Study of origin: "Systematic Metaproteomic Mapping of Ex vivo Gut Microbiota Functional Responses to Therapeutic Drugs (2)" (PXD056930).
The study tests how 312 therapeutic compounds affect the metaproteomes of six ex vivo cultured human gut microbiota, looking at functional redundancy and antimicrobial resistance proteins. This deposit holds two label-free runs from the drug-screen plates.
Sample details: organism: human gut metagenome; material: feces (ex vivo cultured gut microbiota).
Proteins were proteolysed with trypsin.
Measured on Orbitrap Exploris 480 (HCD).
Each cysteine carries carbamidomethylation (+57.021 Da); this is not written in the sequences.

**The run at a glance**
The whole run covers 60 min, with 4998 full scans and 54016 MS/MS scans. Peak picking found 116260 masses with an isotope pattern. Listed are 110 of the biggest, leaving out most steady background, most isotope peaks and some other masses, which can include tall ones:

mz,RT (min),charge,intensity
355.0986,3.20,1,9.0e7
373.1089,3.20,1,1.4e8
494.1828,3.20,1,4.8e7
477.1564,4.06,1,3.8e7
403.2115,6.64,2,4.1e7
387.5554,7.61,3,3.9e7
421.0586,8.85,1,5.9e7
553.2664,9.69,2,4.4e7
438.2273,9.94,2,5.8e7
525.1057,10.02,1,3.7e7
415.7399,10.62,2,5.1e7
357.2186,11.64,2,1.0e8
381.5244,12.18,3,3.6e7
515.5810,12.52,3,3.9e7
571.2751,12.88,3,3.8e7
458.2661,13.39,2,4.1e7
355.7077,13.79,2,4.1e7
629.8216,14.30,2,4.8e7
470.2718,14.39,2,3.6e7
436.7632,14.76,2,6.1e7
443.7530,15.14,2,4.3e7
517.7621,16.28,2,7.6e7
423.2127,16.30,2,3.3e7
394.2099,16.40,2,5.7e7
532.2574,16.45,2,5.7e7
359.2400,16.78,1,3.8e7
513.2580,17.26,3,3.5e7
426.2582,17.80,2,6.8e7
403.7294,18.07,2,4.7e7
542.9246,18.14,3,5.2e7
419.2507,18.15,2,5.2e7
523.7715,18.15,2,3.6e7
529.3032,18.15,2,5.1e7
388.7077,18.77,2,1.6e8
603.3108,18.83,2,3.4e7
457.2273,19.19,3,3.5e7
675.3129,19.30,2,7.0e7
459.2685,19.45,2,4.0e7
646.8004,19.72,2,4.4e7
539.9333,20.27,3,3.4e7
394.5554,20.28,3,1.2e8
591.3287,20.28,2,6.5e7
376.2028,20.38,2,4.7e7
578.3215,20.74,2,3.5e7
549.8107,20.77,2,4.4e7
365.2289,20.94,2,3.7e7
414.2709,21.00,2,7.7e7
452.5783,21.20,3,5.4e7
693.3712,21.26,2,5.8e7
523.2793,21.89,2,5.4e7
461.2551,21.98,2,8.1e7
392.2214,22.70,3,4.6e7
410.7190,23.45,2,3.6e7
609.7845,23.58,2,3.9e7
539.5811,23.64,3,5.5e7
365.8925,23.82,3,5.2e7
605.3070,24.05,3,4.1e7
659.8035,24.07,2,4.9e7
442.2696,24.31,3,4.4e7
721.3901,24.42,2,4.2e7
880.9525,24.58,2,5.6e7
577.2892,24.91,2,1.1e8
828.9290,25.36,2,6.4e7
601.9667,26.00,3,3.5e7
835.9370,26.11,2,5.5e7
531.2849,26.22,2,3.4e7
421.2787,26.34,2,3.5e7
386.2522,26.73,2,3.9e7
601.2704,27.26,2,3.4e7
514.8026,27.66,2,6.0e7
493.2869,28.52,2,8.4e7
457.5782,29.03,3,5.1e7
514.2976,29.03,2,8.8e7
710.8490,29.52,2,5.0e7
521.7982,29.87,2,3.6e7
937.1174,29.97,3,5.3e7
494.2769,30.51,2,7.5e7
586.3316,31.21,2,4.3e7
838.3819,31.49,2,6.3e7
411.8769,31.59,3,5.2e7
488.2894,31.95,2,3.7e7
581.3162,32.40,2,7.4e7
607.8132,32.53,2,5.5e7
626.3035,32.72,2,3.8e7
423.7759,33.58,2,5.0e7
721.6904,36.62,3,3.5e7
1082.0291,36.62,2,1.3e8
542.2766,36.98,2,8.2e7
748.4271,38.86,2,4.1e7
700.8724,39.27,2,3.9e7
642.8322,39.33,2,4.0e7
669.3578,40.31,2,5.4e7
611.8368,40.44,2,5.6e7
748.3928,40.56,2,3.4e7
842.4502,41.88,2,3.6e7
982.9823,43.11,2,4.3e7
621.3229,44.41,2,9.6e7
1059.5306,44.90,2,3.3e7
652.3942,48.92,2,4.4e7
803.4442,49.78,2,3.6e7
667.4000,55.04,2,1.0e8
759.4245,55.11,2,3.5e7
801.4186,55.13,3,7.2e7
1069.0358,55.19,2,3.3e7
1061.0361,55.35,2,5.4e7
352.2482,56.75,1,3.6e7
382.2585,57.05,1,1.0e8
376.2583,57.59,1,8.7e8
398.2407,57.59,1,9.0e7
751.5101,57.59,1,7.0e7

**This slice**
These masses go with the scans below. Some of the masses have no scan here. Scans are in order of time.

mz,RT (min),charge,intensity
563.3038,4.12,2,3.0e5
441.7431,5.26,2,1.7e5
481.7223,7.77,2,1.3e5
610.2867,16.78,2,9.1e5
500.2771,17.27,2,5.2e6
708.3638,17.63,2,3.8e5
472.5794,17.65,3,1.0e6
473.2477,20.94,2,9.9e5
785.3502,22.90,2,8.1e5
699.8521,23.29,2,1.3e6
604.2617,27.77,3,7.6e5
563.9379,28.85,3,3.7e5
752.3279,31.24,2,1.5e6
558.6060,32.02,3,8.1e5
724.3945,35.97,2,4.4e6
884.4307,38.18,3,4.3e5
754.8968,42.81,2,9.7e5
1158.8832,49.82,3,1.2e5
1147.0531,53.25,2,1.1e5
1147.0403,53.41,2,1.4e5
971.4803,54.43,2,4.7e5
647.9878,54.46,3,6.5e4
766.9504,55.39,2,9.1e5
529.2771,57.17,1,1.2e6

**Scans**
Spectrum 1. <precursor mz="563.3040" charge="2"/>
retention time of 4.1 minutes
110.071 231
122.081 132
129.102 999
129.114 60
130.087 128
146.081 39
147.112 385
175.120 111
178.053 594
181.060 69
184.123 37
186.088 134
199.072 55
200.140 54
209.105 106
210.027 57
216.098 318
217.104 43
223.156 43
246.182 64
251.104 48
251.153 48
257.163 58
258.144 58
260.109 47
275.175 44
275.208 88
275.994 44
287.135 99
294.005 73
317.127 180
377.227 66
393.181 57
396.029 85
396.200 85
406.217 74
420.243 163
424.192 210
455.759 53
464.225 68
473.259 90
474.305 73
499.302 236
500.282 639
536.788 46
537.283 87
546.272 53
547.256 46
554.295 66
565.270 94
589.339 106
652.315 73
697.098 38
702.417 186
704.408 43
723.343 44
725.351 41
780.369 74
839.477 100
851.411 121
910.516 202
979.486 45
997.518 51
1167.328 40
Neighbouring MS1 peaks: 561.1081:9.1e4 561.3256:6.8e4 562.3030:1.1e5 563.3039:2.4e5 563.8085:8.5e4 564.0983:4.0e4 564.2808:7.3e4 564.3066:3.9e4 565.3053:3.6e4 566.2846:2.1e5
Proposed sequence: SQAHLDAGAKK
Certainty: secure, 99%
Lower-ranked matches: none found
What each peak is: 110.071 (imm. H); 129.102 (y1-H2O); 130.087 (y1-NH3); 147.112 (y1); 199.072 (b2-NH3); 216.098 (b2); 257.163 (GAK internal); 275.208 (y2); 287.135 (b3); 396.200 (a4); 420.243 (y8++); 424.192 (b4); 455.759 (y9++); 474.305 (y5); 537.283 (b5); 554.295 (prec-H2O++); 589.339 (y6); 652.315 (b6); 702.417 (y7); 723.343 (b7); 780.369 (b8); 839.477 (y8); 851.411 (b9); 910.516 (y9); 979.486 (b10)

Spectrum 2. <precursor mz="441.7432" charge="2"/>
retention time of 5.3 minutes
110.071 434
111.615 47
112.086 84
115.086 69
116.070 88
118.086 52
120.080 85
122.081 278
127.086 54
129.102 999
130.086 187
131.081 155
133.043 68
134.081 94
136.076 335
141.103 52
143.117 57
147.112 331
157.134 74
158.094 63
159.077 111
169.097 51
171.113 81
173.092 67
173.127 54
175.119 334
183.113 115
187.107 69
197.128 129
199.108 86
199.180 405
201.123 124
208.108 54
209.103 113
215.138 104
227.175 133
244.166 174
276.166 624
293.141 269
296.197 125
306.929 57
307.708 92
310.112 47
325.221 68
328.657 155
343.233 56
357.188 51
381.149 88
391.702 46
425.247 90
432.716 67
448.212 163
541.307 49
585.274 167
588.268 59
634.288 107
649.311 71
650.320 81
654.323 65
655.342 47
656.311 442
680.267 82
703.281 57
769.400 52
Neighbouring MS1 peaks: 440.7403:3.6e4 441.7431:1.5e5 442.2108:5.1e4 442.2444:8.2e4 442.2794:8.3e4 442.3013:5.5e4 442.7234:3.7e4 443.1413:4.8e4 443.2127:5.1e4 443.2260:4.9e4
Proposed sequence: IIAHGDTR
Certainty: probable, 90%
Lower-ranked matches: none found
What each peak is: 110.071 (imm. H); 112.086 (imm. R-NH3); 158.094 (y1-NH3); 175.119 (y1); 199.180 (a2); 227.175 (b2); 276.166 (y2); 293.141 (y5++); 310.112 (HGD internal); 328.657 (y6++); 381.149 (AHGD internal); 448.212 (y4); 585.274 (y5); 656.311 (y6); 769.400 (y7)

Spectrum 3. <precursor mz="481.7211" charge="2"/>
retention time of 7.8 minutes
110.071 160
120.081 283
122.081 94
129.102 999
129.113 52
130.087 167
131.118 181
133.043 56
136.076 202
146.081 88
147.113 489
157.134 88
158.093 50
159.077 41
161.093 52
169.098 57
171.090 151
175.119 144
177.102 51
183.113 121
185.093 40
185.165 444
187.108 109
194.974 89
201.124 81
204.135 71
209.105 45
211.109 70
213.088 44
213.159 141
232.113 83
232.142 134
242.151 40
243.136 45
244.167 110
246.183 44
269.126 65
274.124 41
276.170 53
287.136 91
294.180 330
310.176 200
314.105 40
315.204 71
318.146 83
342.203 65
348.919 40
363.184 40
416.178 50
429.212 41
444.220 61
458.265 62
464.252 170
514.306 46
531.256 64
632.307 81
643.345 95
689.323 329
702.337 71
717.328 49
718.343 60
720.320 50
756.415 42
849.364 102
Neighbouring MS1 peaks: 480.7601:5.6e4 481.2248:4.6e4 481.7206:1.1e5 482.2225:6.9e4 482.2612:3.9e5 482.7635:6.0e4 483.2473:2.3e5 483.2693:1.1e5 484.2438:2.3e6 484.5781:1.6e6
Proposed sequence: LCGTSPDGR
Certainty: probable, 90%
Lower-ranked matches: none found
What each peak is: 129.113 (imm. R); 133.043 (imm. C(cam)); 158.093 (y1-NH3); 175.119 (y1); 232.142 (y2); 274.124 (b2); 416.178 (y8-H2O++); 444.220 (y4); 531.256 (y5); 632.307 (y6); 689.323 (y7); 849.364 (y8)

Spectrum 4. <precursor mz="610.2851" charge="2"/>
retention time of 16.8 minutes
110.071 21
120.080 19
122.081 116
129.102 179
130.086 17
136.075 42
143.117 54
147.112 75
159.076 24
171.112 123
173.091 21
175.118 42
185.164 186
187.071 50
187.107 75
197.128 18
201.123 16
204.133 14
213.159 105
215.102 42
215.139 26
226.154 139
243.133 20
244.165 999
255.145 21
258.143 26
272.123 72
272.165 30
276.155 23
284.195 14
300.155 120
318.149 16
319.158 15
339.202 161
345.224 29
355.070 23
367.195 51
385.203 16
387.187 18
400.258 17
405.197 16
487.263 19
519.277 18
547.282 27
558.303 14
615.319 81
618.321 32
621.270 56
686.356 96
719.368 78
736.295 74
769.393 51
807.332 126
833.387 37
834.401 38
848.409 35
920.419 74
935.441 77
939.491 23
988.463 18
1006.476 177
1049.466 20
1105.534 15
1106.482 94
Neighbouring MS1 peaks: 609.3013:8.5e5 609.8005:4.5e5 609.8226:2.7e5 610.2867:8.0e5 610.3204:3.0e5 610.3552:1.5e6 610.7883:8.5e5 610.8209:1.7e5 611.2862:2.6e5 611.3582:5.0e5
Proposed sequence: LGELADSEEEK
Certainty: secure, 99%
Lower-ranked matches: none found
What each peak is: 129.102 (y1-H2O); 130.086 (y1-NH3); 143.117 (a2); 147.112 (y1); 171.112 (b2); 258.143 (y2-H2O); 276.155 (y2); 300.155 (b3); 387.187 (y3-H2O); 405.197 (y3); 621.270 (y5); 736.295 (y6); 807.332 (y7); 920.419 (y8); 1049.466 (y9); 1106.482 (y10)
Probably mixed in: DVGLM(ox)AGASQPR/2 at m/z 609.30, with 175.118 (y1); 215.102 (b2); 272.123 (b3); 487.263 (y4); 615.319 (y6); 686.356 (y7); 833.387 (y8)

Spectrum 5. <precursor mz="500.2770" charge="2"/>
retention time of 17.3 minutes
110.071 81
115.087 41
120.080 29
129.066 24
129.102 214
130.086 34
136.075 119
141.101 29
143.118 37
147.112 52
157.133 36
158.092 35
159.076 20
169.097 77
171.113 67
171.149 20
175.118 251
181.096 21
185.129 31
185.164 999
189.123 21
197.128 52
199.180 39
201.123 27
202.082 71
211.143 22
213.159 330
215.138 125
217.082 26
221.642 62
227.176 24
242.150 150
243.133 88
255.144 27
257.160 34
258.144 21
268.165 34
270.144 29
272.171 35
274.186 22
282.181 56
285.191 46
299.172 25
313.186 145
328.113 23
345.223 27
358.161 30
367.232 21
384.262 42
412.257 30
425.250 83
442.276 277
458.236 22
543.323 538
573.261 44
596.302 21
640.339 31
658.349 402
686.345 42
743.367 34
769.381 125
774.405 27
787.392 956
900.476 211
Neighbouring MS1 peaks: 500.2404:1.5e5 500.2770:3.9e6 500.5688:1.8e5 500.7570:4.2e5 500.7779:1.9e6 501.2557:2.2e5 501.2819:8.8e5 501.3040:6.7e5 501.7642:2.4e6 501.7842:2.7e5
Proposed sequence: VLEDTPAVR
Certainty: secure, 99%
Lower-ranked matches: none found
What each peak is: 141.101 (PA-CO internal); 143.118 (AV-CO internal); 158.092 (y1-NH3); 169.097 (PA internal); 171.113 (AV internal); 175.118 (y1); 185.164 (a2); 213.159 (b2); 215.138 (LE-CO internal); 217.082 (DT internal); 221.642 (y4++); 243.133 (LE internal); 257.160 (y2-NH3); 268.165 (PAV internal); 270.144 (TPA internal); 274.186 (y2); 345.223 (y3); 358.161 (LED internal); 425.250 (y4-NH3); 442.276 (y4); 543.323 (y5); 640.339 (y6-H2O); 658.349 (y6); 769.381 (y7-H2O); 787.392 (y7); 900.476 (y8)

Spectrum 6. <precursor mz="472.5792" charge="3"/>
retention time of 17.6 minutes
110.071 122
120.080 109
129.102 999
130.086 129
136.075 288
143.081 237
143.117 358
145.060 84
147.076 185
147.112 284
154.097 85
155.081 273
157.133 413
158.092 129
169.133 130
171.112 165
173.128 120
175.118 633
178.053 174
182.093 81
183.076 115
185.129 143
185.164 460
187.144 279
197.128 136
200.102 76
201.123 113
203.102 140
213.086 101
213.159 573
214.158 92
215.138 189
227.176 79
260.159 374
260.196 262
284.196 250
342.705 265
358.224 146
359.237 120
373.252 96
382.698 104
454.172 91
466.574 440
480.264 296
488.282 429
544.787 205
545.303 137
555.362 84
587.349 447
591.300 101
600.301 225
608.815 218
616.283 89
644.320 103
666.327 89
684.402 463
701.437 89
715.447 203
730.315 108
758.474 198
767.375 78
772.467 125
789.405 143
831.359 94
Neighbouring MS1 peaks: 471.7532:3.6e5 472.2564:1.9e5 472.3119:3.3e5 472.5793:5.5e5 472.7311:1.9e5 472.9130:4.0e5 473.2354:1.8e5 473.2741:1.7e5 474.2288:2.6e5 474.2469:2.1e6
Proposed sequence: QAQESIRDEALR
Certainty: secure, 99%
Lower-ranked matches: none found
What each peak is: 158.092 (y1-NH3); 175.118 (y1); 182.093 (b2-H2O); 183.076 (b2-NH3); 200.102 (b2); 359.237 (y3); 466.574 (prec-H2O+++); 480.264 (y8++); 488.282 (y4); 544.787 (y9++); 600.301 (y10-NH3++); 608.815 (y10++)

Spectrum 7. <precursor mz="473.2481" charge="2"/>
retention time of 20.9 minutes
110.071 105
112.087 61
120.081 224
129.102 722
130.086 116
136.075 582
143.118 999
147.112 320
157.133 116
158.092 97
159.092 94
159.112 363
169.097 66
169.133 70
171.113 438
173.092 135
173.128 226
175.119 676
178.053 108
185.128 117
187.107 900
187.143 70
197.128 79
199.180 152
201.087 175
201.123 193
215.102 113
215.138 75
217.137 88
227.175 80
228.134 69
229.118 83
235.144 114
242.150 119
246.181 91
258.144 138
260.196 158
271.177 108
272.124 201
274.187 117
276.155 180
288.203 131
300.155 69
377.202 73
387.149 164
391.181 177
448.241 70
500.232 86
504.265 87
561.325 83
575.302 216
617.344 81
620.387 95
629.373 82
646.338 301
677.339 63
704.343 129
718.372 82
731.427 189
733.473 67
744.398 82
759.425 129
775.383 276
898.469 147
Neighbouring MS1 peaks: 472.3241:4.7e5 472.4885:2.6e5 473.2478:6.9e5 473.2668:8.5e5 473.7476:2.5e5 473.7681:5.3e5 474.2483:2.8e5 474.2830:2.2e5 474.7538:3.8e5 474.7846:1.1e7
Proposed sequence: GLAEAIDEK
Certainty: secure, 99%
Lower-ranked matches: none found
What each peak is: 129.102 (y1-H2O); 130.086 (y1-NH3); 143.118 (a2); 147.112 (y1); 171.113 (b2); 242.150 (b3); 258.144 (y2-H2O); 272.124 (AEA internal); 276.155 (y2); 300.155 (AID internal); 391.181 (y3); 504.265 (y4); 575.302 (y5); 704.343 (y6); 775.383 (y7)

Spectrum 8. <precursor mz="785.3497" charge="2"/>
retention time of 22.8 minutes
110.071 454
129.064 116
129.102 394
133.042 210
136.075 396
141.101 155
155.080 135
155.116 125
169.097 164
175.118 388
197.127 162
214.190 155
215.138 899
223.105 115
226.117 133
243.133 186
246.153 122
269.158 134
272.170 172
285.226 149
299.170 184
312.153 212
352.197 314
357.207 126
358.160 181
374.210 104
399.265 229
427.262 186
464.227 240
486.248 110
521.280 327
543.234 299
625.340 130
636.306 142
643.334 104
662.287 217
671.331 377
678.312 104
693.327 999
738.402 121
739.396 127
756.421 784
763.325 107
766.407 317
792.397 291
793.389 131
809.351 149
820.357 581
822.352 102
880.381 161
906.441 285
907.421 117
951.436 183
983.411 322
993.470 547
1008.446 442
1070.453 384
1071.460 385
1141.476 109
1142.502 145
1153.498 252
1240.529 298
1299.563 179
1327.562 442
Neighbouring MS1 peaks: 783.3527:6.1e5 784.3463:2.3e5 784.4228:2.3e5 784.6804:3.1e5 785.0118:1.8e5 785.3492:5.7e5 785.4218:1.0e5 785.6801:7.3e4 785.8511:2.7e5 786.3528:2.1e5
Proposed sequence: no reliable match

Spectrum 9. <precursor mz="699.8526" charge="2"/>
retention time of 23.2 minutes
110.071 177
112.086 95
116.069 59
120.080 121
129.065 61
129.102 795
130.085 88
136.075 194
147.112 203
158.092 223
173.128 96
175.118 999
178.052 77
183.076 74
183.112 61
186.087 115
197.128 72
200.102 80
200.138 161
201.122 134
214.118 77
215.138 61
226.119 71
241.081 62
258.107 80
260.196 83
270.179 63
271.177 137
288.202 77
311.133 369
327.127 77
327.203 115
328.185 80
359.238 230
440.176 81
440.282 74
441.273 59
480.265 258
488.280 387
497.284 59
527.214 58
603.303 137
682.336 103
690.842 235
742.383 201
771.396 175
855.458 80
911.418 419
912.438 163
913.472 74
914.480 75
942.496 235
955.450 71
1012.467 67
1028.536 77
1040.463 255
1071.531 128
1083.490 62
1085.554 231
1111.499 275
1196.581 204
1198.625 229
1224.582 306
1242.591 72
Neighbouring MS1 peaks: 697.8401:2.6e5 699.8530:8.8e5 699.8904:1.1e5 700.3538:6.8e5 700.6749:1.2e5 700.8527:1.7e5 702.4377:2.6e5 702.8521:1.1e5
Relative to scan 6, the neutral mass is about 17.03 Da lighter. Shared peaks include that scan's y1, y3, y4 and y8++. Shifted by that mass: scan 6's b2 to 183.076.
Proposed sequence: (pyro)-QAQESIRDEALR
Certainty: secure, 99%
Lower-ranked matches: none found
What each peak is: 112.086 (imm. R-NH3); 158.092 (y1-NH3); 173.128 (SI-CO internal); 175.118 (y1); 183.076 (b2); 183.112 (SI-H2O internal); 200.102 (AQ internal); 201.122 (SI internal); 258.107 (QE internal); 271.177 (y2-NH3); 288.202 (y2); 311.133 (b3); 359.238 (y3); 440.176 (b4); 480.265 (y8++); 488.280 (y4); 603.303 (y5); 690.842 (prec-H2O++); 742.383 (y6-NH3); 855.458 (y7-NH3); 911.418 (b8); 942.496 (y8-NH3); 1012.467 (a9); 1040.463 (b9); 1071.531 (y9-NH3); 1111.499 (b10); 1196.581 (a11); 1224.582 (b11)

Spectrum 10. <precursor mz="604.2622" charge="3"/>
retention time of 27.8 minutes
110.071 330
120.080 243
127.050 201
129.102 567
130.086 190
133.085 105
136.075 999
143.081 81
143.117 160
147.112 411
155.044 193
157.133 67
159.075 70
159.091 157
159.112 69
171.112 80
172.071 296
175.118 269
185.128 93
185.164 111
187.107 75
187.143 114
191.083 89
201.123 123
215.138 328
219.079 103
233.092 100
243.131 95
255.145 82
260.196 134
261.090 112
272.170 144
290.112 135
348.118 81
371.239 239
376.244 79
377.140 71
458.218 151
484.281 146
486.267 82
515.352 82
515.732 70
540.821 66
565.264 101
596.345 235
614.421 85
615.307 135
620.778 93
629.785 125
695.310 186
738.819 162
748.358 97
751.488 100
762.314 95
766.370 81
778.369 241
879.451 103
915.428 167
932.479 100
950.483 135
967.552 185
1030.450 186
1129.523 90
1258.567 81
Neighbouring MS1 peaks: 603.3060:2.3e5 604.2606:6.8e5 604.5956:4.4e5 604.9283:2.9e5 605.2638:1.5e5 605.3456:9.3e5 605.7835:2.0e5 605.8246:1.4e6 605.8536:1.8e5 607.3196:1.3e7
Proposed sequence: GNYSMEVDHYEDVPR
Certainty: secure, 99%
Lower-ranked matches: none found
What each peak is: 110.071 (imm. H); 136.075 (imm. Y); 155.044 (b2-NH3); 172.071 (b2); 175.118 (y1); 191.083 (SM-CO internal); 219.079 (SM internal); 233.092 (ME-CO internal); 255.145 (y2-NH3); 261.090 (ME internal); 272.170 (y2); 348.118 (SME internal); 371.239 (y3); 458.218 (y7++); 486.267 (y4); 515.732 (y8++); 565.264 (y9++); 615.307 (y5); 620.778 (y10-H2O++); 629.785 (y10++); 695.310 (y11++); 738.819 (y12++); 778.369 (y6); 915.428 (y7); 1030.450 (y8); 1129.523 (y9); 1258.567 (y10)

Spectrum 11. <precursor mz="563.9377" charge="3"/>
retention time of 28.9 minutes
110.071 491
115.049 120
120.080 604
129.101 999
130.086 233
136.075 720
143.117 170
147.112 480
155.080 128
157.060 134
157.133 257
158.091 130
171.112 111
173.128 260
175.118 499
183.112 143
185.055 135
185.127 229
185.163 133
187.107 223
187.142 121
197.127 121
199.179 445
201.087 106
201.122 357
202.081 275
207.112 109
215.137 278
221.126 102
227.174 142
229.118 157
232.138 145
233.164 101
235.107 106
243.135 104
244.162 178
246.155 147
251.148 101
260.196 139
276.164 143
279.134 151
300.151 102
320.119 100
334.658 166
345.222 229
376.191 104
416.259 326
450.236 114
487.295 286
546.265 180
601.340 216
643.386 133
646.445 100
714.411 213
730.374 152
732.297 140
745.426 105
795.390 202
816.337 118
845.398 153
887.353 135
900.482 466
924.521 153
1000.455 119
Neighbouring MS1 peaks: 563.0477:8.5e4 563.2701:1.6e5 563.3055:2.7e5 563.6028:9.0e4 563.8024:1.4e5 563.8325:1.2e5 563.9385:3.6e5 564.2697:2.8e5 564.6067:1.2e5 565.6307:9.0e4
Proposed sequence: VNHSFM(ox)LDENAALGR
Certainty: secure, 99%
Lower-ranked matches: none found
What each peak is: 110.071 (imm. H); 120.080 (imm. F); 158.091 (y1-NH3); 175.118 (y1); 232.138 (y2); 345.222 (y3); 416.259 (y4); 487.295 (y5); 601.340 (y6); 730.374 (y7); 845.398 (b7)

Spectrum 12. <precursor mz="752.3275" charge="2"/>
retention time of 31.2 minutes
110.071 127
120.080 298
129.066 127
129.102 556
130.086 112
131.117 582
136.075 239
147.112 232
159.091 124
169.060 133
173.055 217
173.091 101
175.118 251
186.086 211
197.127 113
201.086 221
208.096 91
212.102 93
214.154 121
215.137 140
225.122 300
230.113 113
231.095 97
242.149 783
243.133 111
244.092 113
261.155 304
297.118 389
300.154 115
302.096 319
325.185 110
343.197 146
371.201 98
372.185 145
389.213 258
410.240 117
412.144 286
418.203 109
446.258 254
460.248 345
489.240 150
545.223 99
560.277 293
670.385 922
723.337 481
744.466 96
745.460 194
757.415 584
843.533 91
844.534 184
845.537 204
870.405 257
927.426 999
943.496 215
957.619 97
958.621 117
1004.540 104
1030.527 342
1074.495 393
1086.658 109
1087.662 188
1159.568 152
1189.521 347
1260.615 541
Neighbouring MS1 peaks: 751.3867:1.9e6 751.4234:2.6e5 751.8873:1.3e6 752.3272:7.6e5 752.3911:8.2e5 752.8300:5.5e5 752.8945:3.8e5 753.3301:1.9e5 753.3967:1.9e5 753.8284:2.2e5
Proposed sequence: EGQDFGFYAANER
Certainty: secure, 99%
Lower-ranked matches: none found
What each peak is: 120.080 (imm. F); 136.075 (imm. Y); 169.060 (b2-H2O); 175.118 (y1); 297.118 (b3-H2O); 412.144 (b4-H2O); 418.203 (y3); 489.240 (y4); 560.277 (y5); 723.337 (y6); 870.405 (y7); 927.426 (y8); 1074.495 (y9); 1189.521 (y10)
Probably mixed in: IQTESWSPLAQGGK/2 at m/z 751.39, with 147.112 (y1); 242.149 (b2); 261.155 (y3); 343.197 (b3); 389.213 (y4); 460.248 (y5); 670.385 (y7); 757.415 (y8); 943.496 (y9); 1030.527 (y10); 1159.568 (y11); 1260.615 (y12)

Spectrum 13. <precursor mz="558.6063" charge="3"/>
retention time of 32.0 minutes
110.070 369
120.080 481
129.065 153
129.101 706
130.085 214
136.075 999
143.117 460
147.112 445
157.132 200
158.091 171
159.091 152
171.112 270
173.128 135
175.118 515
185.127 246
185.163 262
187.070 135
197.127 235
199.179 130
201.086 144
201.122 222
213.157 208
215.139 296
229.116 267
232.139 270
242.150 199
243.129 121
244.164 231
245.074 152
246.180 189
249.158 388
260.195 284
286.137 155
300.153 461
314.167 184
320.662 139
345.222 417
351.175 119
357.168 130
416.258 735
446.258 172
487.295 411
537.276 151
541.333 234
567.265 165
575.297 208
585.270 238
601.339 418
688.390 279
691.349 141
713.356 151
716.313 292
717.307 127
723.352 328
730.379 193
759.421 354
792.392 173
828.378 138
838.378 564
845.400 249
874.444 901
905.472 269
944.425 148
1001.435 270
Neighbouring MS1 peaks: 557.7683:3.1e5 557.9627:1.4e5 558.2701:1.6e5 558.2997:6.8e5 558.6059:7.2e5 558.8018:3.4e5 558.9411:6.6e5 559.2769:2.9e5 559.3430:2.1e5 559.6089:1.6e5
Compared with scan 11, the neutral mass is about 15.99 Da lighter. Shared peaks include scan 11's y1, y2, y3, y4, y5, y6 and y7.
Proposed sequence: VNHSFMLDENAALGR
Certainty: secure, 99%
Lower-ranked matches: none found
What each peak is: 110.070 (imm. H); 120.080 (imm. F); 158.091 (y1-NH3); 175.118 (y1); 232.139 (y2); 242.150 (ALG internal); 345.222 (y3); 351.175 (b3); 416.258 (y4); 487.295 (y5); 567.265 (b5-H2O); 585.270 (b5); 601.339 (y6); 713.356 (y7-NH3); 716.313 (b6); 730.379 (y7); 828.378 (y8-NH3); 845.400 (y8); 944.425 (b8)

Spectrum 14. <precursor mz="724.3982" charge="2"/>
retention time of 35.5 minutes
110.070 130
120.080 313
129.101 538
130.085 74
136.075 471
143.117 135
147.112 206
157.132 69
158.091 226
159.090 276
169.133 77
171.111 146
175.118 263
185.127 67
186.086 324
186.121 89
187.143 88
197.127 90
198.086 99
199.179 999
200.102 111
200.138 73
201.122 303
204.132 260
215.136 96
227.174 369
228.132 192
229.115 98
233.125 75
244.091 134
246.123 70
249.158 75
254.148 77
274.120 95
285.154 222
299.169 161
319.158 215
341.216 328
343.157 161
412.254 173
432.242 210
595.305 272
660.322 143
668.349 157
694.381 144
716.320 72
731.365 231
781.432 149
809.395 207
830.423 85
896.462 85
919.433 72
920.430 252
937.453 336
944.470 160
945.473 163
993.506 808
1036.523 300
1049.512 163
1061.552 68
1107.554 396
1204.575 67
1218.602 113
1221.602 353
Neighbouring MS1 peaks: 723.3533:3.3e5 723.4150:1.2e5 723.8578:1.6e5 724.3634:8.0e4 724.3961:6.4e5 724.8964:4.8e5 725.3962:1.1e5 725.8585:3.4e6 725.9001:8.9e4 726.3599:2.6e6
Proposed sequence: LINAVQDVYLDGK
Certainty: probable, 90%
Lower-ranked matches: none found
What each peak is: 129.101 (y1-H2O); 130.085 (y1-NH3); 136.075 (imm. Y); 143.117 (AV-CO internal); 147.112 (y1); 158.091 (NA-CO internal); 171.111 (AV internal); 186.086 (NA internal); 186.121 (y2-H2O); 199.179 (a2); 200.138 (IN-CO internal); 201.122 (LD-CO internal); 204.132 (y2); 227.174 (b2); 228.132 (IN internal); 229.115 (LD internal); 244.091 (QD internal); 285.154 (NAV internal); 299.169 (INA internal); 319.158 (y3); 341.216 (b3); 343.157 (VQD internal); 412.254 (b4); 432.242 (y4); 595.305 (y5); 809.395 (y7); 920.430 (y8-NH3); 937.453 (y8); 1036.523 (y9); 1107.554 (y10); 1204.575 (y11-NH3); 1221.602 (y11)

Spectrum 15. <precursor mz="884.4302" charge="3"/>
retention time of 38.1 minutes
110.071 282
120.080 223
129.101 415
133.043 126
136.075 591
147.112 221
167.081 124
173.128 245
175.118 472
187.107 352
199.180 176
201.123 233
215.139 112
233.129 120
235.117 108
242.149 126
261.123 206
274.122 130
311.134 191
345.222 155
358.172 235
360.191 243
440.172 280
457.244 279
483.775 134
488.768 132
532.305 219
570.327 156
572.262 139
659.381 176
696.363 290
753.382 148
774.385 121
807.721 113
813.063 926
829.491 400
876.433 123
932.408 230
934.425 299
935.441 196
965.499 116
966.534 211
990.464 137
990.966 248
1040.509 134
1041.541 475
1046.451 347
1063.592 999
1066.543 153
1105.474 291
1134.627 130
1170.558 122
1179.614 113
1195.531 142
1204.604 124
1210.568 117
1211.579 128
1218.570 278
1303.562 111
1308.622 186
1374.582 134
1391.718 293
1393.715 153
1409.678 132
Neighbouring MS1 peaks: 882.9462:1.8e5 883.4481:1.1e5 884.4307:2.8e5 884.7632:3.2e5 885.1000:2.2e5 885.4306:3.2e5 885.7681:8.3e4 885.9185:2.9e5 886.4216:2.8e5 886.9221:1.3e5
Proposed sequence: DVPPYVICSDNPCAPHGLNTVGLR
Certainty: secure, 99%
Lower-ranked matches: none found
What each peak is: 110.071 (imm. H); 133.043 (imm. C(cam)); 136.075 (imm. Y); 173.128 (TV-CO internal); 175.118 (y1); 187.107 (a2); 201.123 (TV internal); 233.129 (PY-CO internal); 235.117 (PH internal); 261.123 (PY internal); 274.122 (IC internal); 345.222 (y3); 358.172 (PPY internal); 360.191 (PYV internal); 457.244 (VPPY internal); 483.775 (y9++); 532.305 (y10++); 570.327 (PPYVI internal); 572.262 (b5); 659.381 (y6); 696.363 (y13++); 753.382 (y14++); 813.063 (y22+++); 829.491 (y8); 934.425 (y17++); 966.534 (y9); 990.966 (y18++); 1040.509 (y19++); 1063.592 (y10); 1134.627 (y11); 1170.558 (y21++); 1210.568 (y22-NH3++); 1391.718 (y13)

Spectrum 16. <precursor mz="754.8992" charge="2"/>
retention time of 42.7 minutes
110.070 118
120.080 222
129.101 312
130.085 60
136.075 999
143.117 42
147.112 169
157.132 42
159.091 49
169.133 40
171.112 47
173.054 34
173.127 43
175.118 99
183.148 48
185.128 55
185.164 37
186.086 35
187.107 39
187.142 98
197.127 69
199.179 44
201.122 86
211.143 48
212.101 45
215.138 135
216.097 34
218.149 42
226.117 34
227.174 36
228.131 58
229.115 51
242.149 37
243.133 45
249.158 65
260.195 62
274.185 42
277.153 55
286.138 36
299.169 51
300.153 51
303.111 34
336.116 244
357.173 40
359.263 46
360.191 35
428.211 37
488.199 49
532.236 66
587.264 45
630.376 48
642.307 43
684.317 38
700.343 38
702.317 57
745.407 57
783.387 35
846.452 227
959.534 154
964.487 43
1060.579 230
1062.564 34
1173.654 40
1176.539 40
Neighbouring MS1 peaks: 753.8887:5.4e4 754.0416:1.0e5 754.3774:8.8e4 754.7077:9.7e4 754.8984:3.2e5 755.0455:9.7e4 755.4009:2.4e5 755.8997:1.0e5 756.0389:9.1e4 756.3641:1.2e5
Proposed sequence: GDYLTITDAAEVIK
Certainty: secure, 99%
Lower-ranked matches: none found
What each peak is: 129.101 (y1-H2O); 130.085 (y1-NH3); 136.075 (imm. Y); 147.112 (y1); 173.054 (b2); 187.142 (LT-CO internal); 197.127 (LT-H2O internal); 201.122 (EV-CO internal); 215.138 (LT internal); 229.115 (EV internal); 249.158 (YL-CO internal); 260.195 (y2); 277.153 (YL internal); 300.153 (AEV internal); 336.116 (b3); 359.263 (y3); 532.236 (b5-H2O); 630.376 (y6); 745.407 (y7); 846.452 (y8); 959.534 (y9); 1060.579 (y10); 1173.654 (y11)

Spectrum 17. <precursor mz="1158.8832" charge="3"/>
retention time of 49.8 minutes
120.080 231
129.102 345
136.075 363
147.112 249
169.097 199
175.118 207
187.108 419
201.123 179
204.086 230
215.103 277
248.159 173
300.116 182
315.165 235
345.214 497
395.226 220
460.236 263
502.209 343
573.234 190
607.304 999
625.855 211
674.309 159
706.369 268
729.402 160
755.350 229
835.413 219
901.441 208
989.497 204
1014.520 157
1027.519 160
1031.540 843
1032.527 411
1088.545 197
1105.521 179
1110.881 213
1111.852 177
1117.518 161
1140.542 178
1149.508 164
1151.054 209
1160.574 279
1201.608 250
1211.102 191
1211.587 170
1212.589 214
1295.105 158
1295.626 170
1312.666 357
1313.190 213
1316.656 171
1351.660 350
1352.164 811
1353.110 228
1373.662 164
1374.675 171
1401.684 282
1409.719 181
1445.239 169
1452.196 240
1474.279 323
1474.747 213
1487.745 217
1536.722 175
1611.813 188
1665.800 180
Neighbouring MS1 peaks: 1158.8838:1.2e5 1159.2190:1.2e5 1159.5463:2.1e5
Proposed sequence: DVTDAATVLNTICGKDEHDSTSLPVEVPDFTK
Certainty: probable, 90%
Lower-ranked matches: none found
What each peak is: 120.080 (imm. F); 129.102 (y1-H2O); 147.112 (y1); 187.108 (a2); 215.103 (b2); 248.159 (y2); 395.226 (y3); 502.209 (b5); 607.304 (y5); 674.309 (b7); 706.369 (y6); 755.350 (b8-H2O); 835.413 (y7); 1014.520 (y9-NH3); 1031.540 (y9); 1295.105 (y23++); 1351.660 (y24++); 1352.164 (y24++ isotope); 1374.675 (b13)

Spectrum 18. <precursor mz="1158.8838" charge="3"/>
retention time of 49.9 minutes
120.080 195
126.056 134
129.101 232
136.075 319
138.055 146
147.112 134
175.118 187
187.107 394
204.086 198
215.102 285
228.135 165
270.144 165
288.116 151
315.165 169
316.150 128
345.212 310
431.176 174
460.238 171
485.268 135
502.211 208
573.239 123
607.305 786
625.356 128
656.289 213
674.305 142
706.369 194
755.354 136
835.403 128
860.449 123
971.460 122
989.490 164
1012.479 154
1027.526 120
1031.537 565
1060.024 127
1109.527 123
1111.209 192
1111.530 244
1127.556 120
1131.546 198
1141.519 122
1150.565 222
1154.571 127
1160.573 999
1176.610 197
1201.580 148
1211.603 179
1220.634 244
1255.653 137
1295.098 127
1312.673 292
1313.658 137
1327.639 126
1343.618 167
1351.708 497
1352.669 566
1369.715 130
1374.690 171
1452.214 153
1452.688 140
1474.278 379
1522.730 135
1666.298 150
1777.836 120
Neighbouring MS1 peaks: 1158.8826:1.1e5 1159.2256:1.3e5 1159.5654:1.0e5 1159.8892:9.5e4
The same precursor as scan 17 and at about the same time. Shared peaks include scan 17's b5, b7, y1, y5, y6, y7, y9 and y23++.
Proposed sequence: DVTDAATVLNTICGKDEHDSTSLPVEVPDFTK
Certainty: probable, 90%
Lower-ranked matches: none found
What each peak is: 120.080 (imm. F); 129.101 (y1-H2O); 147.112 (y1); 187.107 (a2); 215.102 (b2); 288.116 (TDA internal); 316.150 (b3); 431.176 (b4); 502.211 (b5); 573.239 (b6); 607.305 (y5); 656.289 (b7-H2O); 674.305 (b7); 706.369 (y6); 755.354 (b8-H2O); 835.403 (y7); 1031.537 (y9); 1295.098 (y23++); 1522.730 (y28++)

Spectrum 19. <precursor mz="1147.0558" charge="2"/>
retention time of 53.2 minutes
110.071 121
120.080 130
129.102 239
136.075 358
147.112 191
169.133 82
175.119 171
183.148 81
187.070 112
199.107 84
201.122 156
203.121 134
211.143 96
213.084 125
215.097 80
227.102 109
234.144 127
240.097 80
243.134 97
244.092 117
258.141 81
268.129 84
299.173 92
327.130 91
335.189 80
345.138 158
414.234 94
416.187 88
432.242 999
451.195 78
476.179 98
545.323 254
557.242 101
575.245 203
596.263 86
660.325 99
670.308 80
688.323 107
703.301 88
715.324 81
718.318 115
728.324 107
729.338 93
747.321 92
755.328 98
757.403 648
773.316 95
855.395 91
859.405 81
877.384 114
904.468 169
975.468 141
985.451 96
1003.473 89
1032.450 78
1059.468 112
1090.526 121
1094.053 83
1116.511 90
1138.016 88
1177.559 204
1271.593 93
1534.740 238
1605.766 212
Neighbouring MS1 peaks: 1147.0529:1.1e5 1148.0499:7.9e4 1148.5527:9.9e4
Proposed sequence: MVTGGEIADELSDAFPDIPTSK
Certainty: probable, 90%
Lower-ranked matches: none found
What each peak is: 120.080 (imm. F); 129.102 (y1-H2O); 147.112 (y1); 183.148 (IP-CO internal); 187.070 (GE internal); 199.107 (PT internal); 201.122 (VT internal); 203.121 (a2); 211.143 (IP internal); 213.084 (PD internal); 234.144 (y2); 244.092 (GGE internal); 258.141 (VTG internal); 335.189 (y3); 345.138 (TGGE internal); 414.234 (y4-H2O); 432.242 (y4); 545.323 (y5); 557.242 (b6-H2O); 575.245 (b6); 670.308 (b7-H2O); 688.323 (b7); 757.403 (y7); 904.468 (y8); 1090.526 (y10); 1116.511 (b11); 1138.016 (prec-H2O++); 1177.559 (y11); 1605.766 (y15)

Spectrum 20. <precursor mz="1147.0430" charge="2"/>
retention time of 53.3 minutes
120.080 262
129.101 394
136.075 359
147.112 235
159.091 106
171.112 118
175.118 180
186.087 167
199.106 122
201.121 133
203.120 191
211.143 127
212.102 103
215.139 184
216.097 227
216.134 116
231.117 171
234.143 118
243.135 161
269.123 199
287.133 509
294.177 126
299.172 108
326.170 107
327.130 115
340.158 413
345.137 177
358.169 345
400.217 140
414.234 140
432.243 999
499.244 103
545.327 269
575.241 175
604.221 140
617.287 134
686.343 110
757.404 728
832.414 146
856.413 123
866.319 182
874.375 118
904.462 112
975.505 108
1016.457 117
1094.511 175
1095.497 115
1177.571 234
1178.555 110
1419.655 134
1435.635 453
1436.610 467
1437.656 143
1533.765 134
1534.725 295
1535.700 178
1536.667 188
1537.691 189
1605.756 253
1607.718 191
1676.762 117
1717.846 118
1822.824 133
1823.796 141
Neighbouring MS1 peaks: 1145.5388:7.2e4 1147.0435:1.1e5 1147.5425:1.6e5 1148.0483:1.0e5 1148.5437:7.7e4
Same precursor as scan 19 and at about the same time. Recurring here: scan 19's y1, y2, y4, y5, y7, y8, y11 and y15.
Proposed sequence: MVTGGEIADELSDAFPDIPTSK
Certainty: secure, 99%
Lower-ranked matches: none found
What each peak is: 120.080 (imm. F); 129.101 (y1-H2O); 147.112 (y1); 203.120 (a2); 216.097 (TGG internal); 216.134 (y2-H2O); 231.117 (b2); 234.143 (y2); 326.170 (PDI internal); 345.137 (TGGE internal); 414.234 (y4-H2O); 432.243 (y4); 545.327 (y5); 575.241 (b6); 757.404 (y7); 874.375 (b9); 904.462 (y8); 975.505 (y9); 1177.571 (y11); 1534.725 (y14); 1536.667 (b15); 1605.756 (y15)

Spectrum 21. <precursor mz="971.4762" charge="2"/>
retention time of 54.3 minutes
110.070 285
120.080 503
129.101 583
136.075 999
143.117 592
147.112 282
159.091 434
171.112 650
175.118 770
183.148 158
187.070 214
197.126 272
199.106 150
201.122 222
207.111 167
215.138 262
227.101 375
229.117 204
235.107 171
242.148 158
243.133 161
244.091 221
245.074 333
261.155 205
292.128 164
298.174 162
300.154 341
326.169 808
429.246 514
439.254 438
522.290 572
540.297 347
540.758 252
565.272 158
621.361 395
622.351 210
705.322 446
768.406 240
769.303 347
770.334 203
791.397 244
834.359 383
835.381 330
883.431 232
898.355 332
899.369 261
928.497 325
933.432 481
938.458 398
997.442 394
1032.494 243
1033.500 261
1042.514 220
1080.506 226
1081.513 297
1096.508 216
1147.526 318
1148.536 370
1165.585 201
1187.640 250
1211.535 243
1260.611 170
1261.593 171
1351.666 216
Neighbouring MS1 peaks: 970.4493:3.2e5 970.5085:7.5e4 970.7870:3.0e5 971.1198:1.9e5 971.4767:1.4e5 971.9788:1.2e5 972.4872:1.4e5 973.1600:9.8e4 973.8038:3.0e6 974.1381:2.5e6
Proposed sequence: AVEAGYWNLFTFNPANK
Certainty: secure, 99%
Lower-ranked matches: none found
What each peak is: 120.080 (imm. F); 129.101 (y1-H2O); 136.075 (imm. Y); 143.117 (a2); 147.112 (y1); 159.091 (imm. W); 171.112 (b2); 261.155 (y2); 292.128 (AGY internal); 300.154 (b3); 429.246 (y4); 791.397 (y7); 938.458 (y8); 1165.585 (y10); 1351.666 (y11)

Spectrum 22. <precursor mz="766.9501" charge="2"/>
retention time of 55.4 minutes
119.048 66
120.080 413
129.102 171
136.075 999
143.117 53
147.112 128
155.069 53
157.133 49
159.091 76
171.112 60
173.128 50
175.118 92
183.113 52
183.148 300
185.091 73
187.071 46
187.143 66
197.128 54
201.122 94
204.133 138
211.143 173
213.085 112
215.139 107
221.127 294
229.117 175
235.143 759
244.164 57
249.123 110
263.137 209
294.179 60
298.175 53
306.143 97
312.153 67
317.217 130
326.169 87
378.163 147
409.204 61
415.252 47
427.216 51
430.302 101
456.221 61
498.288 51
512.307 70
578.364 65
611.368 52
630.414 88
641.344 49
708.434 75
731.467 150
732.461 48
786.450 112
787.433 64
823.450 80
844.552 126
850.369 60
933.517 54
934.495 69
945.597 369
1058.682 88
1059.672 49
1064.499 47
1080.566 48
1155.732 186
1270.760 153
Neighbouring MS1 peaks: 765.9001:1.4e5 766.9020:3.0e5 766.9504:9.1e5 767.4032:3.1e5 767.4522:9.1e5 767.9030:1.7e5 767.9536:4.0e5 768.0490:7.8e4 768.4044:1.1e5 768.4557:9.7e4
Proposed sequence: YVDPITLTSIILGK
Certainty: secure, 99%
Lower-ranked matches: none found
What each peak is: 129.102 (y1-H2O); 136.075 (imm. Y); 143.117 (LG-CO internal); 147.112 (y1); 171.112 (LG internal); 173.128 (SI-CO internal); 183.113 (SI-H2O internal); 183.148 (PI-CO internal); 185.091 (DP-CO internal); 187.143 (IT-CO internal); 197.128 (IT-H2O internal); 201.122 (SI internal); 204.133 (y2); 211.143 (PI internal); 213.085 (DP internal); 215.139 (IT internal); 235.143 (a2); 263.137 (b2); 312.153 (VDP internal); 317.217 (y3); 326.169 (DPI internal); 378.163 (b3); 415.252 (LTSI internal); 427.216 (DPIT internal); 430.302 (y4); 578.364 (y11++); 630.414 (y6); 731.467 (y7); 844.552 (y8); 945.597 (y9); 1058.682 (y10); 1155.732 (y11); 1270.760 (y12)

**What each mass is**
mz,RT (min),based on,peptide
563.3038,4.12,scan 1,SQAHLDAGAKK
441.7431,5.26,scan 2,IIAHGDTR
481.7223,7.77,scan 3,LCGTSPDGR
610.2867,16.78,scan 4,LGELADSEEEK
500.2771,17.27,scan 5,VLEDTPAVR
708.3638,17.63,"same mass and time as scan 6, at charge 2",QAQESIRDEALR
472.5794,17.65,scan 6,QAQESIRDEALR
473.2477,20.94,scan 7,GLAEAIDEK
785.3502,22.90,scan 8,not assigned
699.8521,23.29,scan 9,(pyro)-QAQESIRDEALR
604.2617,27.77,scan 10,GNYSMEVDHYEDVPR
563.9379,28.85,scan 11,VNHSFM(ox)LDENAALGR
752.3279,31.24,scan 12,EGQDFGFYAANER
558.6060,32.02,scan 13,VNHSFMLDENAALGR
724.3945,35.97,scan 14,LINAVQDVYLDGK
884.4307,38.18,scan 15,DVPPYVICSDNPCAPHGLNTVGLR
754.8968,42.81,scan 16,GDYLTITDAAEVIK
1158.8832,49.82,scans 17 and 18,DVTDAATVLNTICGKDEHDSTSLPVEVPDFTK
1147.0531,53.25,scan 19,MVTGGEIADELSDAFPDIPTSK
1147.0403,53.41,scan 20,MVTGGEIADELSDAFPDIPTSK
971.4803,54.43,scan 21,AVEAGYWNLFTFNPANK
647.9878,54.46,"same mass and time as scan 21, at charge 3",AVEAGYWNLFTFNPANK
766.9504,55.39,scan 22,YVDPITLTSIILGK
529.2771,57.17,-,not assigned